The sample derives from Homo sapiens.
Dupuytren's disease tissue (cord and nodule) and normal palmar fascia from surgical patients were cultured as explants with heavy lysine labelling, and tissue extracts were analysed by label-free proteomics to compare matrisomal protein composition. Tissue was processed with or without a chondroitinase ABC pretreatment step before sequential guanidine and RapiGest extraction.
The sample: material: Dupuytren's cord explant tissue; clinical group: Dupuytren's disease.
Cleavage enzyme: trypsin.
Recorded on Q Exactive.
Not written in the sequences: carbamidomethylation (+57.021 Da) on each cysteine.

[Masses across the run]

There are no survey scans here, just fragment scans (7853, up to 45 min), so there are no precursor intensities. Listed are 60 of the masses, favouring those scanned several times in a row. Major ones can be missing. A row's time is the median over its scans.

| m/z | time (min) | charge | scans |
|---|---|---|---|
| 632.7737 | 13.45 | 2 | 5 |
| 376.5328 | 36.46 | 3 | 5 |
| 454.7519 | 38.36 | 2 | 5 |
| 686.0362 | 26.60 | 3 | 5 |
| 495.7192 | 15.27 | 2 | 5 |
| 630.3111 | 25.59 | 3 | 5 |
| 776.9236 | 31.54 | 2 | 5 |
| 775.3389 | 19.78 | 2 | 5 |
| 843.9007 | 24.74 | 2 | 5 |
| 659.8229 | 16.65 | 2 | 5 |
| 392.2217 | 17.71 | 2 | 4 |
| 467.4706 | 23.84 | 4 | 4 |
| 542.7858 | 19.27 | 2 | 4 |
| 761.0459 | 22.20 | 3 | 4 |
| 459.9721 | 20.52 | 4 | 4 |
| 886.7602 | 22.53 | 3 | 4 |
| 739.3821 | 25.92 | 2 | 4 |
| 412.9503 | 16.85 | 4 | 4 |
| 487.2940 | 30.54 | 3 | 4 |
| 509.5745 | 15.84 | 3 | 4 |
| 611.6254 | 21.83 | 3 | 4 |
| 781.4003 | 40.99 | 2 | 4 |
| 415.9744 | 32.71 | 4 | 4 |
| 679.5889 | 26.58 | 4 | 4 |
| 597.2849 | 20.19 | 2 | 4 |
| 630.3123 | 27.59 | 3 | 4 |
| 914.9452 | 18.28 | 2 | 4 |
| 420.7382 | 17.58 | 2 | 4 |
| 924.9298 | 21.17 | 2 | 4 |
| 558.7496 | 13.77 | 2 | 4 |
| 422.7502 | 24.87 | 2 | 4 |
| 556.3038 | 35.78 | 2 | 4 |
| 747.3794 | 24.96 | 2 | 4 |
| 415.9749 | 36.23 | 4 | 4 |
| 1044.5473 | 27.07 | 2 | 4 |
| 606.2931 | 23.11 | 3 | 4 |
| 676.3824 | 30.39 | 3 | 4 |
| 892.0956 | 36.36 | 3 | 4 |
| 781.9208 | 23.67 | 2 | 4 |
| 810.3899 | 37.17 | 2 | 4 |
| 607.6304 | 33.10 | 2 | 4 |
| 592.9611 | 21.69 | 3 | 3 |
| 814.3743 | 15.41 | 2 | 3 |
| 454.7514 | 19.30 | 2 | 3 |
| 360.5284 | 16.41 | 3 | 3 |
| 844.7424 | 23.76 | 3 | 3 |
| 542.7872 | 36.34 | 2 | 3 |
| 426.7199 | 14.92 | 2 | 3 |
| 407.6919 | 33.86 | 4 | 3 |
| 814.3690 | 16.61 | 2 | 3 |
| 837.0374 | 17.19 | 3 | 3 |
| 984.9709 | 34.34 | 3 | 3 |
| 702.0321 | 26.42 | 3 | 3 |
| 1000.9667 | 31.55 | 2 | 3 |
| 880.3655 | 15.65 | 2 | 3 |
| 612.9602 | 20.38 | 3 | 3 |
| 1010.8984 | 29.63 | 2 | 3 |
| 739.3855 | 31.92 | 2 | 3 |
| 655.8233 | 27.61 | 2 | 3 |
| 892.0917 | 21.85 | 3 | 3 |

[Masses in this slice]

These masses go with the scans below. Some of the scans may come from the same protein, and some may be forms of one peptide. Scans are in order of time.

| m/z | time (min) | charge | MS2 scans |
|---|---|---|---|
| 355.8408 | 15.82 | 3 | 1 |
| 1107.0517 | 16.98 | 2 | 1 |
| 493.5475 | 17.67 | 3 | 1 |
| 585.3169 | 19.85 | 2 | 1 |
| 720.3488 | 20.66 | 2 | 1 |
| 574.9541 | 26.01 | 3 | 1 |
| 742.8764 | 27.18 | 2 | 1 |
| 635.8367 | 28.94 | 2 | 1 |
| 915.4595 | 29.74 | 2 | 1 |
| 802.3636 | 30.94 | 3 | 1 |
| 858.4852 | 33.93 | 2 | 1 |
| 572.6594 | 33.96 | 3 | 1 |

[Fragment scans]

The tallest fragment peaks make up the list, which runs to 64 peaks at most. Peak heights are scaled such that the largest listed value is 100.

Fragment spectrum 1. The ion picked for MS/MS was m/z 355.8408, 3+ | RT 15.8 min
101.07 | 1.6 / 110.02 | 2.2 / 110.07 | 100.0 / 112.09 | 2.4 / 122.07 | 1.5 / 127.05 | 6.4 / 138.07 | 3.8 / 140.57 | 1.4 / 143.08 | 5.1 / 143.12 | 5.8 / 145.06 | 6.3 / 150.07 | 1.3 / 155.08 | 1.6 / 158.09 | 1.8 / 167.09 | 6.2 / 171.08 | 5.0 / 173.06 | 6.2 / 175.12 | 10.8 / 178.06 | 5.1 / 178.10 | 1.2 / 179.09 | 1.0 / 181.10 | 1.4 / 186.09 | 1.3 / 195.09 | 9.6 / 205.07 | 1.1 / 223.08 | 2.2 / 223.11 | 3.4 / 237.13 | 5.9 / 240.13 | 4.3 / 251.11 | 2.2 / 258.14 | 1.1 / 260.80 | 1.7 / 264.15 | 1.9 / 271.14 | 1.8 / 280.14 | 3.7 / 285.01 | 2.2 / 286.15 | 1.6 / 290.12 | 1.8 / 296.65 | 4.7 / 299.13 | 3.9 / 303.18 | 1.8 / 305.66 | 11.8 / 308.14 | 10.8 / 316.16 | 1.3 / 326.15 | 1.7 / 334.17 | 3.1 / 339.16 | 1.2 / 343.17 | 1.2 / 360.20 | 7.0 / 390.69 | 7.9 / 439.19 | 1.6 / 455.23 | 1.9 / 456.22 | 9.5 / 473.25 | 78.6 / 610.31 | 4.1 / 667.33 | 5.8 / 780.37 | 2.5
Peaks accounted for:
* 175.12 = y1+ +R
* 303.18 = y2+ +Q
* 360.20 = y3+ +G
* 473.25 = y4+ +P[Oxidation]
* 237.13 = y4++
* 610.31 = y5+ +H
* 305.66 = y5++
* 667.33 = y6+ +G
* 334.17 = y6++
* 780.37 = y7+ +P[Oxidation]
* 390.69 = y7++
* 260.80 = y7+++
* 173.06 = b2+ +DG
* 158.09 = y1-NH3+
* 286.15 = y2-NH3+
* 343.17 = y3-NH3+
* 455.23 = y4-H2O+
* 456.22 = y4-NH3+
* 145.06 = a2+
* 258.14 = a3+
* 143.08 = internal P[Oxidation]G-CO
* 167.09 = internal GH-CO
* 171.08 = internal P[Oxidation]G
* 186.09 = internal GQ
* 195.09 = internal GH
* 251.11 = internal HP[Oxidation]
* 299.13 = internal P[Oxidation]GQ
* 308.14 = internal P[Oxidation]GH
* 101.07 = immonium Q
* 110.07 = immonium H
* 112.09 = immonium R-NH3
Possible identities:
  DGLP[Oxidation]GHP[Oxidation]GQR (prob. 0.90)
Protein: Collagen alpha-1(V) chain (COL5A1, P20908) (or a close relative)

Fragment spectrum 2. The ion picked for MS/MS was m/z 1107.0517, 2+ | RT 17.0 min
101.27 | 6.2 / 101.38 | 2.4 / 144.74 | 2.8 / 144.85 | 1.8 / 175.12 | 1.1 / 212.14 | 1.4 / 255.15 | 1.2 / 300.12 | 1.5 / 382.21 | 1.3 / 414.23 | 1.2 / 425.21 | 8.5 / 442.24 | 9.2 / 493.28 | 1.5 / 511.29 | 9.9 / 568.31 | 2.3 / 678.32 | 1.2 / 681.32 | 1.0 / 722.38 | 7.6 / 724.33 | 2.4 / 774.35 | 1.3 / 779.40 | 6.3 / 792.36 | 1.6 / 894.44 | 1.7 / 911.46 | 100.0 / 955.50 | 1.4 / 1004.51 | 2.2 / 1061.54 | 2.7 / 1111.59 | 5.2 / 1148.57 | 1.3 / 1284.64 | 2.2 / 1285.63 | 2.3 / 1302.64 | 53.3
Peaks accounted for: no assignments
Possible identities: not identified

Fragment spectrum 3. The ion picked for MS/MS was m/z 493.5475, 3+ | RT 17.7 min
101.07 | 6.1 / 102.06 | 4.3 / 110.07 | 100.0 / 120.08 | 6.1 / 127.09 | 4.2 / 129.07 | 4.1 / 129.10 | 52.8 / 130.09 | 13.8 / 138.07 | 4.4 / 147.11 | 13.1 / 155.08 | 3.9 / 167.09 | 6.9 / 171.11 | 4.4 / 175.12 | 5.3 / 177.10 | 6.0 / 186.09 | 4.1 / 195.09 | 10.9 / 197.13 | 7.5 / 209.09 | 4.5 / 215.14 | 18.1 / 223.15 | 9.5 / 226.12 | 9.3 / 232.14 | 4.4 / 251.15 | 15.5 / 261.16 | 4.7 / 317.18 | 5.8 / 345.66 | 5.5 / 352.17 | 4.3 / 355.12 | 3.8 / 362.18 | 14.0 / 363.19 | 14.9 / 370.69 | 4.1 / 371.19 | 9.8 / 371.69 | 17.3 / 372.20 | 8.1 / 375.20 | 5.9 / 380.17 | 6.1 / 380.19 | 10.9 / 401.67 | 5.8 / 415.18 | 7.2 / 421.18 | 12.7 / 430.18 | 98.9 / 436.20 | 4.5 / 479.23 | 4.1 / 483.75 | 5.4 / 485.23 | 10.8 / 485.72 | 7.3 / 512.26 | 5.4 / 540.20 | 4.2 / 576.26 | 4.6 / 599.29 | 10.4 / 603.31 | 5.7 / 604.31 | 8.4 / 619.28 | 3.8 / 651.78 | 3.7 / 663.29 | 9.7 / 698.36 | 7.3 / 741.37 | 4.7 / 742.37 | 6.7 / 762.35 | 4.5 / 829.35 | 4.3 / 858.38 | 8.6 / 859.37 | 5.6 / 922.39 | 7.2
Peaks accounted for: no assignments
Possible identities: none found

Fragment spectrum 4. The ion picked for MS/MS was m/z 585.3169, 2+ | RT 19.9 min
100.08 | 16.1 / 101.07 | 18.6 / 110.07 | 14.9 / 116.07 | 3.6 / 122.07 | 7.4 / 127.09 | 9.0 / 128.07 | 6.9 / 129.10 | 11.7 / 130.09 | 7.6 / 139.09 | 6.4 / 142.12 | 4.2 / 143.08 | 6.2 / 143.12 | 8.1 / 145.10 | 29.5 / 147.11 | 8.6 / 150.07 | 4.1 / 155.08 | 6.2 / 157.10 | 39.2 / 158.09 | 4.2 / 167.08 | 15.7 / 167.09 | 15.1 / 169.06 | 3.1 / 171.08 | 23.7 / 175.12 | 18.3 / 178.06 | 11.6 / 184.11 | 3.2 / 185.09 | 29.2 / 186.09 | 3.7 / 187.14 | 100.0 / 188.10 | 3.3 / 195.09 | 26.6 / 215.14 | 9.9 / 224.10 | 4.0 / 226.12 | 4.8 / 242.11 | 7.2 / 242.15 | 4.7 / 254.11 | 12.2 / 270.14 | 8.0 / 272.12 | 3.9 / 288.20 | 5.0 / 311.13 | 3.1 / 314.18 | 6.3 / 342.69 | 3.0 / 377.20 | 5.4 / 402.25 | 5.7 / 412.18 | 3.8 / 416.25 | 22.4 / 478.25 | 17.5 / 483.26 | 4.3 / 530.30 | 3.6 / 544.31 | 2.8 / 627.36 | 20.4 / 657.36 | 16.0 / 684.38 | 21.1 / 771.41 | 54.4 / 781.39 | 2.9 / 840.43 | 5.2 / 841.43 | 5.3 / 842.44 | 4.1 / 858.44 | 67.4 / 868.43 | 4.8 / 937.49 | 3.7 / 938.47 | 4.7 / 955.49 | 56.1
Peaks accounted for:
* 175.12 = y1+ +R
* 288.20 = y2+ +L
* 402.25 = y3+ +N
* 530.30 = y4+ +Q
* 627.36 = y5+ +P
* 314.18 = y5++
* 684.38 = y6+ +G
* 342.69 = y6++
* 771.41 = y7+ +S
* 858.44 = y8+ +S
* 955.49 = y9+ +P
* 478.25 = y9++
* 215.14 = b2+ +TL
* 158.09 = y1-NH3+
* 377.20 = y7-H2O++
* 840.43 = y8-H2O+
* 937.49 = y9-H2O+
* 938.47 = y9-NH3+
* 187.14 = a2+
* 127.09 = internal GP-CO
* 155.08 = internal GP
* 157.10 = internal PS-CO
* 167.08 = internal PS-H2O
* 185.09 = internal PS
* 224.10 = internal SGP-H2O
* 226.12 = internal PQ
* 242.11 = internal SGP
* 254.11 = internal PSS-H2O
* 272.12 = internal PSS
* 101.07 = immonium Q
Possible identities:
  TLPSSGPQNLR (prob. 0.99)
Protein: Collagen alpha-1(XIV) chain (COL14A1, Q05707)

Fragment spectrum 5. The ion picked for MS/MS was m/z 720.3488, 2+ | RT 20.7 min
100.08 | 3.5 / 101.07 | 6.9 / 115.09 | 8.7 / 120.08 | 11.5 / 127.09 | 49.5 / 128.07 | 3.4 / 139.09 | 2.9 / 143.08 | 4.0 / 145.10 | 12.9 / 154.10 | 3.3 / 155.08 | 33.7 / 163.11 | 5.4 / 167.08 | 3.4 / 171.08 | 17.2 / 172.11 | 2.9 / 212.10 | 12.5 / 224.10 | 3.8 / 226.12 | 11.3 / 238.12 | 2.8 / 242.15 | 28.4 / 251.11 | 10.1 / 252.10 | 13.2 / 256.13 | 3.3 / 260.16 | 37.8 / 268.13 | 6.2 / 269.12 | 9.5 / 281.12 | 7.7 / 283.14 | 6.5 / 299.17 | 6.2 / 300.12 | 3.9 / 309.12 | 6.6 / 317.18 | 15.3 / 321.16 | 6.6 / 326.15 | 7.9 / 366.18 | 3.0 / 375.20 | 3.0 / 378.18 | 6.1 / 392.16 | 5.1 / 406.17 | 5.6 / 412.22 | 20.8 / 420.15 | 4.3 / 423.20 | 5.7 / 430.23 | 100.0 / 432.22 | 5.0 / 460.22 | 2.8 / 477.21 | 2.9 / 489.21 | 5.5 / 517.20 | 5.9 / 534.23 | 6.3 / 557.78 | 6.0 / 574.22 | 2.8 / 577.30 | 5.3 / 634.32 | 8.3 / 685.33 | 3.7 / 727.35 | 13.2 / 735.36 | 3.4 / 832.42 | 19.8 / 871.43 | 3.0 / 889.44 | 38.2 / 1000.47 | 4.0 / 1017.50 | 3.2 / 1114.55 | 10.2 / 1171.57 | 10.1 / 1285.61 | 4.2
Peaks accounted for:
* 260.16 = y2+ +P[Oxidation]K
* 317.18 = y3+ +G
* 430.23 = y4+ +P[Oxidation]
* 577.30 = y5+ +F
* 634.32 = y6+ +G
* 735.36 = y7+ +T
* 832.42 = y8+ +P
* 889.44 = y9+ +G
* 1017.50 = y10+ +Q
* 1114.55 = y11+ +P
* 557.78 = y11++
* 1171.57 = y12+ +G
* 1285.61 = y13+ +N
* 155.08 = b2+ +GP
* 269.12 = b3+ +N
* 326.15 = b4+ +G
* 423.20 = b5+ +P
* 242.15 = y2-H2O+
* 299.17 = y3-H2O+
* 412.22 = y4-H2O+
* 871.43 = y9-H2O+
* 1000.47 = y10-NH3+
* 251.11 = b3-H2O+
* 252.10 = b3-NH3+
* 309.12 = b4-NH3+
* 406.17 = b5-NH3+
* 534.23 = b6-NH3+
* 127.09 = a2+
* 143.08 = internal P[Oxidation]G-CO
* 171.08 = internal P[Oxidation]G
* 212.10 = internal PN
* 226.12 = internal PQ
* 238.12 = internal GPT-H2O
* 256.13 = internal GPT
* 283.14 = internal GPQ
* 366.18 = internal PNGP
* 101.07 = immonium Q
* 120.08 = immonium F
Possible identities:
  GPNGPQGPTGFP[Oxidation]GP[Oxidation]K (prob. 0.75)
  something unlisted (prob. 0.25)
Protein: Collagen alpha-1(V) chain (COL5A1, P20908), if the peptide is right

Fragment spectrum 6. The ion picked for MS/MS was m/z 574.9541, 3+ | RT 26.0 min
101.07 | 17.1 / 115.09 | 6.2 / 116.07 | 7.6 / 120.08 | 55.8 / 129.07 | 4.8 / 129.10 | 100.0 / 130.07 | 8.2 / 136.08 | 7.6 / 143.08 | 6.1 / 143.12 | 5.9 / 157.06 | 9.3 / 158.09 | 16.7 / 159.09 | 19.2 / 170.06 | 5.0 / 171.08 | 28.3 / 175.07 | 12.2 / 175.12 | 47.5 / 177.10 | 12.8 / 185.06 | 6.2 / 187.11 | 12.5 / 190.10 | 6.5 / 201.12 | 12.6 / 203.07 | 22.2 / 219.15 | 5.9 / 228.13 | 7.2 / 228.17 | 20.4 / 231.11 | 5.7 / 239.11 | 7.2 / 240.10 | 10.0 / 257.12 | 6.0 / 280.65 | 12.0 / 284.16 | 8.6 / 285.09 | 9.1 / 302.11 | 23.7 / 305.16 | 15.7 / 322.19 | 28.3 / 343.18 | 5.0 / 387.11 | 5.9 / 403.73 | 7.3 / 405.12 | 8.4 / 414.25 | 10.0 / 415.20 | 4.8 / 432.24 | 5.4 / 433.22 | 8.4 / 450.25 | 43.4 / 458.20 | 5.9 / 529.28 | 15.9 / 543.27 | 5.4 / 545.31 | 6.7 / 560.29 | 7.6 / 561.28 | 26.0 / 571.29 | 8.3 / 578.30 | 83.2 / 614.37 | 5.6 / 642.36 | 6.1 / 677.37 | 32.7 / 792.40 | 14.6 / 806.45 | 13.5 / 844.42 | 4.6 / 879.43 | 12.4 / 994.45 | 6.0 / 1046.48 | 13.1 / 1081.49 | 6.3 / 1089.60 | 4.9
Peaks accounted for:
* 175.12 = y1+ +R
* 322.19 = y2+ +F
* 450.25 = y3+ +Q
* 578.30 = y4+ +Q
* 677.37 = y5+ +V
* 792.40 = y6+ +D
* 879.43 = y7+ +S
* 994.45 = y8+ +D
* 1081.49 = y9+ +S
* 228.17 = b2+ +VK
* 414.25 = b3+ +W
* 529.28 = b4+ +D
* 642.36 = b5+ +I
* 844.42 = b7+ +SD
* 1046.48 = b9+ +SD
* 158.09 = y1-NH3+
* 305.16 = y2-NH3+
* 432.24 = y3-H2O+
* 433.22 = y3-NH3+
* 560.29 = y4-H2O+
* 561.28 = y4-NH3+
* 614.37 = a5+
* 175.07 = internal SD-CO
* 185.06 = internal SD-H2O
* 201.12 = internal IS
* 203.07 = internal SD
* 228.13 = internal VQ
* 257.12 = internal QQ
* 302.11 = internal WD
* 405.12 = internal SDSD
* 415.20 = internal WDI
* 101.07 = immonium Q
* 120.08 = immonium F
* 159.09 = immonium W
Possible identities:
  VKWDISDSDVQQFR (prob. 0.98)
Protein: Collagen alpha-1(XIV) chain (COL14A1, Q05707)

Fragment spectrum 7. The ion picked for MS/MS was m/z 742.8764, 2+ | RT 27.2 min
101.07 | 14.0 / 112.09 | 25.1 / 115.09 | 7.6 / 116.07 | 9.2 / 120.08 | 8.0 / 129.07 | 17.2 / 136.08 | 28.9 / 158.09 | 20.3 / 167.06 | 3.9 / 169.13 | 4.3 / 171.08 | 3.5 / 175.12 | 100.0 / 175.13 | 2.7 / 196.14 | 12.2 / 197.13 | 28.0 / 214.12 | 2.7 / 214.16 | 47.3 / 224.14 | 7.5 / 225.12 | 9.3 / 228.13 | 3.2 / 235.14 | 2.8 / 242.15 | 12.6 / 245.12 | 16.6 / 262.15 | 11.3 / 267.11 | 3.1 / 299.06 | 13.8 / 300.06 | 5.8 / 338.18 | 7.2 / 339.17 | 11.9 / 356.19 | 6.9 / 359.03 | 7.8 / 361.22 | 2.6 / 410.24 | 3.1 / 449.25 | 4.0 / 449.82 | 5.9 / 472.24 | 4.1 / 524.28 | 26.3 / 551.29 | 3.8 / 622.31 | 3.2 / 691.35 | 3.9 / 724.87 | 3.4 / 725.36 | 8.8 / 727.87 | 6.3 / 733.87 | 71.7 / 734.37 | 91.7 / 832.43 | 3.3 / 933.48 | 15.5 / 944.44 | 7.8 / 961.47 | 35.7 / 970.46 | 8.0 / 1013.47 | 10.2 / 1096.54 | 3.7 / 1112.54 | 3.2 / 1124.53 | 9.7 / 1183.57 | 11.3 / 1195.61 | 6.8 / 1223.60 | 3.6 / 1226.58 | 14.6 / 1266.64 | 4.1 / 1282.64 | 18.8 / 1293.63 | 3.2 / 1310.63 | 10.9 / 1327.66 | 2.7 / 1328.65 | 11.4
Peaks accounted for:
* 175.12 = y1+ +R
* 262.15 = y2+ +S
* 361.22 = y3+ +V
* 524.28 = y4+ +Y
* 622.31 = y11++
* 242.15 = b2+ +QI
* 356.19 = b3+ +N
* 961.47 = b9+
* 1124.53 = b10+ +Y
* 1223.60 = b11+ +V
* 1310.63 = b12+ +S
* 158.09 = y1-NH3+
* 245.12 = y2-NH3+
* 1013.47 = y9-NH3+
* 1112.54 = y10-NH3+
* 1226.58 = y11-NH3+
* 224.14 = b2-H2O+
* 225.12 = b2-NH3+
* 338.18 = b3-H2O+
* 339.17 = b3-NH3+
* 944.44 = b9-NH3+
* 101.07 = a1+
* 214.16 = a2+
* 933.48 = a9+
* 1096.54 = a10+
* 1195.61 = a11+
* 1282.64 = a12+
* 733.87 = p-H2O++
* 734.37 = p-NH3++
* 214.12 = internal NV
* 228.13 = internal IN
* 112.09 = immonium R-NH3
* 136.08 = immonium Y
Possible identities:
  QINVGNALEYVSR, carrying a sodium ion in place of a proton (+21.982 Da) at an undetermined site (prob. 0.90)
Protein: Collagen alpha-3(VI) chain (COL6A3, P12111)

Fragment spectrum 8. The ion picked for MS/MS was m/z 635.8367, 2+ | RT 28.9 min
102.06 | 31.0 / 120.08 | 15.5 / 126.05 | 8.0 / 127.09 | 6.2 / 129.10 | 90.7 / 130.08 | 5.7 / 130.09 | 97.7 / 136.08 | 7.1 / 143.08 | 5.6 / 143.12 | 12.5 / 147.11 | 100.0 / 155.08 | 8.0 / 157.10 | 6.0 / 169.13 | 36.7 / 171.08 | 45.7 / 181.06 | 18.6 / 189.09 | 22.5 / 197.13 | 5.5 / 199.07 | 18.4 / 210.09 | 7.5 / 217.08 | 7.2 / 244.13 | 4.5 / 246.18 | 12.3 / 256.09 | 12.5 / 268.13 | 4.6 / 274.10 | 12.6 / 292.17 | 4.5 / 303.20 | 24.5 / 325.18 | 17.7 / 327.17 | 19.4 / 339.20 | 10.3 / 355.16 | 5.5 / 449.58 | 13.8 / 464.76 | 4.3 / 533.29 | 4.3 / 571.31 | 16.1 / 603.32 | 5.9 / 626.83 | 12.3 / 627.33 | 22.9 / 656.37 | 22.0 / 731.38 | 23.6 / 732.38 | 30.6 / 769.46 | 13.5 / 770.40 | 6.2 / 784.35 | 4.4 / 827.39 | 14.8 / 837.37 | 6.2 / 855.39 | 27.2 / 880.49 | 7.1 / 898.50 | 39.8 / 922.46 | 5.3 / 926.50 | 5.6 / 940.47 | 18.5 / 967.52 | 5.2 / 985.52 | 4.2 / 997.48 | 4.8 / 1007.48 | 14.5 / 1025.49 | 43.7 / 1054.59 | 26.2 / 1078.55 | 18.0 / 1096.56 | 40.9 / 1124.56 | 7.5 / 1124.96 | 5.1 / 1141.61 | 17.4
Peaks accounted for: no assignments
Possible identities: not identified

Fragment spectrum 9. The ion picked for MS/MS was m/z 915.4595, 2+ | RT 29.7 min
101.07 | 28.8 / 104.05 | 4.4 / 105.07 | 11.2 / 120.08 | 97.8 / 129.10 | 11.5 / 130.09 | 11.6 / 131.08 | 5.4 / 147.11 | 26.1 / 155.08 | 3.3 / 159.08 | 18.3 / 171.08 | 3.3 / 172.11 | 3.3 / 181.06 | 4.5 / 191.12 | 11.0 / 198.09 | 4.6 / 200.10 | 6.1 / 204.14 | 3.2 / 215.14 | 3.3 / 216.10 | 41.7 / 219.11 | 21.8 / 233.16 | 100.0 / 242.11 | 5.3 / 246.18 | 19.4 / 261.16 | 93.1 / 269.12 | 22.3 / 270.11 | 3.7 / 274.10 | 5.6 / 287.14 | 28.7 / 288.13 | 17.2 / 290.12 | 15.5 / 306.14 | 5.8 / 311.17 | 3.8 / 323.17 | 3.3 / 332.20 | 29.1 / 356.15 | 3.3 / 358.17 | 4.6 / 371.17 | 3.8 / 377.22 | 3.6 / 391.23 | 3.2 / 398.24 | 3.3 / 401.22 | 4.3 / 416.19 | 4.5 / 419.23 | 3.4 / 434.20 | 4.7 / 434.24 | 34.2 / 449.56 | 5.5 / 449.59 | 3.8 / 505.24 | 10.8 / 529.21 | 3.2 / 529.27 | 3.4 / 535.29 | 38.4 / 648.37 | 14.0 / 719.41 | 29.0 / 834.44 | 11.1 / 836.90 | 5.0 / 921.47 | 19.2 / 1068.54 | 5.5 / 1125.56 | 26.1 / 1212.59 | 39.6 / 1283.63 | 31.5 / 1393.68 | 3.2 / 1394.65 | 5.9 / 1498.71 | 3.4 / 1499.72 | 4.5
Peaks accounted for:
* 147.11 = y1+ +K
* 246.18 = y2+ +V
* 377.22 = y3+ +M
* 434.24 = y4+ +G
* 535.29 = y5+ +T
* 648.37 = y6+ +L
* 719.41 = y7+ +A
* 834.44 = y8+ +D
* 921.47 = y9+ +S
* 1068.54 = y10+ +F
* 1125.56 = y11+ +G
* 1212.59 = y12+ +S
* 1283.63 = y13+ +A
* 1498.71 = y15+ +SQ
* 261.16 = b2+ +IF
* 332.20 = b3+ +A
* 419.23 = b4+ +S
* 129.10 = y1-H2O+
* 130.09 = y1-NH3+
* 1393.68 = y14-H2O+
* 1394.65 = y14-NH3+
* 401.22 = b4-H2O+
* 529.27 = b5-H2O+
* 233.16 = a2+
* 391.23 = a4+
* 131.08 = internal AS-CO
* 159.08 = internal AS
* 172.11 = internal QA-CO
* 191.12 = internal FA-CO
* 198.09 = internal SQ-H2O
* 200.10 = internal QA
* 215.14 = internal LT
* 216.10 = internal SQ
* 219.11 = internal FA
* 269.12 = internal ASQ-H2O
* 274.10 = internal SDA
* 287.14 = internal ASQ
* 288.13 = internal FAS-H2O
* 290.12 = internal TGM
* 306.14 = internal FAS
* 358.17 = internal ASQA
* 434.20 = internal FASQ
* 101.07 = immonium Q
* 104.05 = immonium M
* 120.08 = immonium F
* 1499.72 = y15+ iso1
Possible identities:
  IFASQASGFSDALTGMVK (prob. 0.99)
Protein: Collagen alpha-1(XIV) chain (COL14A1, Q05707)

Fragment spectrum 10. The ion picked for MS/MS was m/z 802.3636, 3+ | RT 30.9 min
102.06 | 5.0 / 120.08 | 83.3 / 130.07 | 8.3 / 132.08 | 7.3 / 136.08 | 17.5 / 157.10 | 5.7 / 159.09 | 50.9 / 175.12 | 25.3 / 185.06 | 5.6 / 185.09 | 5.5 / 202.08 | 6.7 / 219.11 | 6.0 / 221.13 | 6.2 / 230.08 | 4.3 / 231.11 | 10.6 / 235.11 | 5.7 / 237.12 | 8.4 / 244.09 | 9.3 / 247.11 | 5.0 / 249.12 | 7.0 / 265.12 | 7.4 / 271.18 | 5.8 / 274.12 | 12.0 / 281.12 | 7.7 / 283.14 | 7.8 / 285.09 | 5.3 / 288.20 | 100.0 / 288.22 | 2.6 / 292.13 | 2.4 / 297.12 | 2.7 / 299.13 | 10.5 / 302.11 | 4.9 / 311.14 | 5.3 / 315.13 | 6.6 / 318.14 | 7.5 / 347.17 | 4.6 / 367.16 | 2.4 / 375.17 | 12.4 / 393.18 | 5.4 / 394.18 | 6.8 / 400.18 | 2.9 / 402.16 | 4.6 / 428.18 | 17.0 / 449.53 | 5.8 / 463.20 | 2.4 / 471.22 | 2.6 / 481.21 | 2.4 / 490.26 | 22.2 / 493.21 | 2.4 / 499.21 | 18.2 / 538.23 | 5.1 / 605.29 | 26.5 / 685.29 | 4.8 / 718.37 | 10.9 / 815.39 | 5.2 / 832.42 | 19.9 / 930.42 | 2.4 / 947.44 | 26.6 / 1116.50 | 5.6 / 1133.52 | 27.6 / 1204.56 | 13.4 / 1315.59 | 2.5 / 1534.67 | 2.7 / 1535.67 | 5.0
Peaks accounted for:
* 175.12 = y1+ +R
* 288.20 = y2+ +I
* 490.26 = y4+ +SD
* 605.29 = y5+ +D
* 718.37 = y6+ +L
* 832.42 = y7+ +N
* 947.44 = y8+ +D
* 1133.52 = y9+ +W
* 1204.56 = y10+ +A
* 1534.67 = y13+ +SNE
* 292.13 = b3+ +GSF
* 393.18 = b4+ +T
* 271.18 = y2-NH3+
* 237.12 = y4-NH3++
* 815.39 = y7-NH3+
* 930.42 = y8-NH3+
* 1116.50 = y9-NH3+
* 1315.59 = y11-H2O+
* 274.12 = b3-H2O+
* 375.17 = b4-H2O+
* 538.23 = b5-H2O+
* 685.29 = b6-H2O+
* 157.10 = internal PS-CO
* 185.09 = internal PS
* 202.08 = internal SN
* 219.11 = internal FA
* 221.13 = internal FT-CO
* 230.08 = internal DN
* 231.11 = internal FT-H2O
* 235.11 = internal SF
* 244.09 = internal NE
* 247.11 = internal TY-H2O
* 249.12 = internal FT
* 265.12 = internal TY
* 281.12 = internal PSN-H2O
* 283.14 = internal YF-CO
* 297.12 = internal NEA-H2O
* 299.13 = internal PSN
* 302.11 = internal WD
* 311.14 = internal YF
* 315.13 = internal NEA
* 402.16 = internal SNEA
* 428.18 = internal PSNE
* 499.21 = internal PSNEA
* 102.06 = immonium E
* 120.08 = immonium F
* 136.08 = immonium Y
* 159.09 = immonium W
* 1535.67 = y13+ iso1
Possible identities:
  GSFTYFAPSNEAWDNLDSDIR (prob. 0.99)
Protein: Periostin (POSTN, Q15063)

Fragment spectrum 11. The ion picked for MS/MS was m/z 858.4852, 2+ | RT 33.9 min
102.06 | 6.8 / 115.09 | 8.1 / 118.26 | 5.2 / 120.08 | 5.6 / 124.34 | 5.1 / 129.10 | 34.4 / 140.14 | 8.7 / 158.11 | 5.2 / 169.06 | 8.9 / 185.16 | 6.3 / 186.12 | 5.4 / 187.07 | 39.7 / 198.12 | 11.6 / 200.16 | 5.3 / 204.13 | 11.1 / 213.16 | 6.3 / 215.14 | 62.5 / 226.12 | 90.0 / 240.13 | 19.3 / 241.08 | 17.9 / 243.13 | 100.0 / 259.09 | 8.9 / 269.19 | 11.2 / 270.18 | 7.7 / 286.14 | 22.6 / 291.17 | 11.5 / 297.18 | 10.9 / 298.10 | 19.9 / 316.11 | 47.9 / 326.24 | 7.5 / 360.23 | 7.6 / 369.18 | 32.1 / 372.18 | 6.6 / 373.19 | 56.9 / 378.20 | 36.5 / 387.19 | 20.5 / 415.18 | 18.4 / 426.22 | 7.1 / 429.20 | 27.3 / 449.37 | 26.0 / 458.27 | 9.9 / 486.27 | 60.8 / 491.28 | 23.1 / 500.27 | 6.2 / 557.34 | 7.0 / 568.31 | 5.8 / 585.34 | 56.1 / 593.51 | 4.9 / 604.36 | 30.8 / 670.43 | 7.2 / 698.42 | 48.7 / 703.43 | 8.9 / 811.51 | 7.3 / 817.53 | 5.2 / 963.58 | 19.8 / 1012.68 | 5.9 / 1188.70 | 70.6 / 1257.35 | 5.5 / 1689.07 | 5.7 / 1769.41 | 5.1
Peaks accounted for:
* 204.13 = y2+ +GK
* 291.17 = y3+ +S
* 378.20 = y4+ +S
* 491.28 = y5+ +I
* 604.36 = y6+ +L
* 703.43 = y7+ +V
* 963.58 = y9+ +FL
* 1188.70 = y11+ +PQ
* 243.13 = b2+ +IE
* 372.18 = b3+ +E
* 429.20 = b4+ +G
* 129.10 = y1-H2O+
* 186.12 = y2-H2O+
* 215.14 = a2+
* 286.14 = internal EGV
* 298.10 = internal EEG-H2O
* 316.11 = internal EEG
* 326.24 = internal LVL
* 360.23 = internal FLV
* 373.19 = internal PQF
* 415.18 = internal EEGV
* 486.27 = internal PQFL
* 585.34 = internal PQFLV
* 698.42 = internal PQFLVL
* 102.06 = immonium E
* 120.08 = immonium F
Possible identities:
  IEEGVPQFLVLISSGK (prob. 0.99)
Protein: Collagen alpha-3(VI) chain (COL6A3, P12111)

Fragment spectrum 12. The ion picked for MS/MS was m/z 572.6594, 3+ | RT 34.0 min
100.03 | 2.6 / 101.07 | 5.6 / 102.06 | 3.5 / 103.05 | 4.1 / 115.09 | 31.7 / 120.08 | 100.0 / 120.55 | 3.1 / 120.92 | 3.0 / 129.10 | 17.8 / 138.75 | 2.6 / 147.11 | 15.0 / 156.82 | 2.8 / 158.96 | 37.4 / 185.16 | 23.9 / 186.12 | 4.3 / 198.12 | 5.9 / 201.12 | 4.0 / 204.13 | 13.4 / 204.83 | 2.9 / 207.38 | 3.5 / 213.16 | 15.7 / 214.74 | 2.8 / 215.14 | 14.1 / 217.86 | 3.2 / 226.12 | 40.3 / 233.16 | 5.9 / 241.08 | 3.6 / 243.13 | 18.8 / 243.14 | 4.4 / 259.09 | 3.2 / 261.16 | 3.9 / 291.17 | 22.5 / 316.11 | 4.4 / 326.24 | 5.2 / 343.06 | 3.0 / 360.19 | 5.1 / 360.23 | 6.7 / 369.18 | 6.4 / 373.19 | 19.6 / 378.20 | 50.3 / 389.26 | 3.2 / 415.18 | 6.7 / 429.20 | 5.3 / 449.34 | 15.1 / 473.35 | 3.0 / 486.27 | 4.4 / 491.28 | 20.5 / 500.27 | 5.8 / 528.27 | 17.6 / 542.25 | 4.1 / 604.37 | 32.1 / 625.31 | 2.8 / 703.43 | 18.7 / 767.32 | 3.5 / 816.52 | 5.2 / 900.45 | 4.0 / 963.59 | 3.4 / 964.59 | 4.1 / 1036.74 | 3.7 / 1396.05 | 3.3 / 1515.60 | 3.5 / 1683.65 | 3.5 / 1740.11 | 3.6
The same neutral mass as scan 11, in a different charge state and at about the same time. Recurring here: that scan's b4+, y2+, y3+, y4+, y5+, y6+, y7+ and y9+.
Peaks accounted for:
* 147.11 = y1+ +K
* 204.13 = y2+ +G
* 291.17 = y3+ +S
* 378.20 = y4+ +S
* 491.28 = y5+ +I
* 604.37 = y6+ +L
* 703.43 = y7+ +V
* 816.52 = y8+ +L
* 963.59 = y9+ +F
* 243.13 = b2+ +IE
* 429.20 = b4+ +EG
* 528.27 = b5+ +V
* 625.31 = b6+ +P
* 900.45 = b8+ +QF
* 129.10 = y1-H2O+
* 186.12 = y2-H2O+
* 360.19 = y4-H2O+
* 215.14 = a2+
* 500.27 = a5+
* 185.16 = internal LV-CO
* 198.12 = internal PQ-CO
* 201.12 = internal IS
* 213.16 = internal LV
* 226.12 = internal PQ
* 233.16 = internal FL-CO
* 241.08 = internal EE-H2O
* 259.09 = internal EE
* 261.16 = internal FL
* 316.11 = internal EEG
* 326.24 = internal LVL
* 360.23 = internal FLV
* 373.19 = internal PQF
* 415.18 = internal EEGV
* 486.27 = internal PQFL
* 101.07 = immonium Q
* 102.06 = immonium E
* 120.08 = immonium F
* 964.59 = y9+ iso1
Possible identities:
  IEEGVPQFLVLISSGK (prob. 0.99)
Protein: Collagen alpha-3(VI) chain (COL6A3, P12111)

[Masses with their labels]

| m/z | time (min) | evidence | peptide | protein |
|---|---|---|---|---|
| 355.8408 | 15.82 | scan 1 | DGLP[Oxidation]GHP[Oxidation]GQR | COL5A1 (or a close relative) |
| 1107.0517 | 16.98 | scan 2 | not assigned | - |
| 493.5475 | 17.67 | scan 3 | not assigned | - |
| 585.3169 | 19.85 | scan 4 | TLPSSGPQNLR | COL14A1 |
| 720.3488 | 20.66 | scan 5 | GPNGPQGPTGFP[Oxidation]GP[Oxidation]K (uncertain) | COL5A1, if the peptide is right |
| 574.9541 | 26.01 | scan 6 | VKWDISDSDVQQFR | COL14A1 |
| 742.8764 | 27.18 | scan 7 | QINVGNALEYVSR, carrying a sodium ion in place of a proton (+21.982 Da) at an undetermined site | COL6A3 |
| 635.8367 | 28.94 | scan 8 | not assigned | - |
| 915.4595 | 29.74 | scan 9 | IFASQASGFSDALTGMVK | COL14A1 |
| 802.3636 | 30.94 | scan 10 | GSFTYFAPSNEAWDNLDSDIR | POSTN |
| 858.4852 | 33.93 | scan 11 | IEEGVPQFLVLISSGK | COL6A3 |
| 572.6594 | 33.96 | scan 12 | IEEGVPQFLVLISSGK | COL6A3 |

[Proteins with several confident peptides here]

- Scans 4, 6 and 9: 3 peptides of Collagen alpha-1(XIV) chain (COL14A1, Q05707). These scans cover residues 753-766, 826-836 and 899-916 of its 1796 residues.
- Scans 7, 11 and 12: 2 peptides of Collagen alpha-3(VI) chain (COL6A3, P12111). These scans cover residues 1309-1321 and 1332-1347 of its 3177 residues.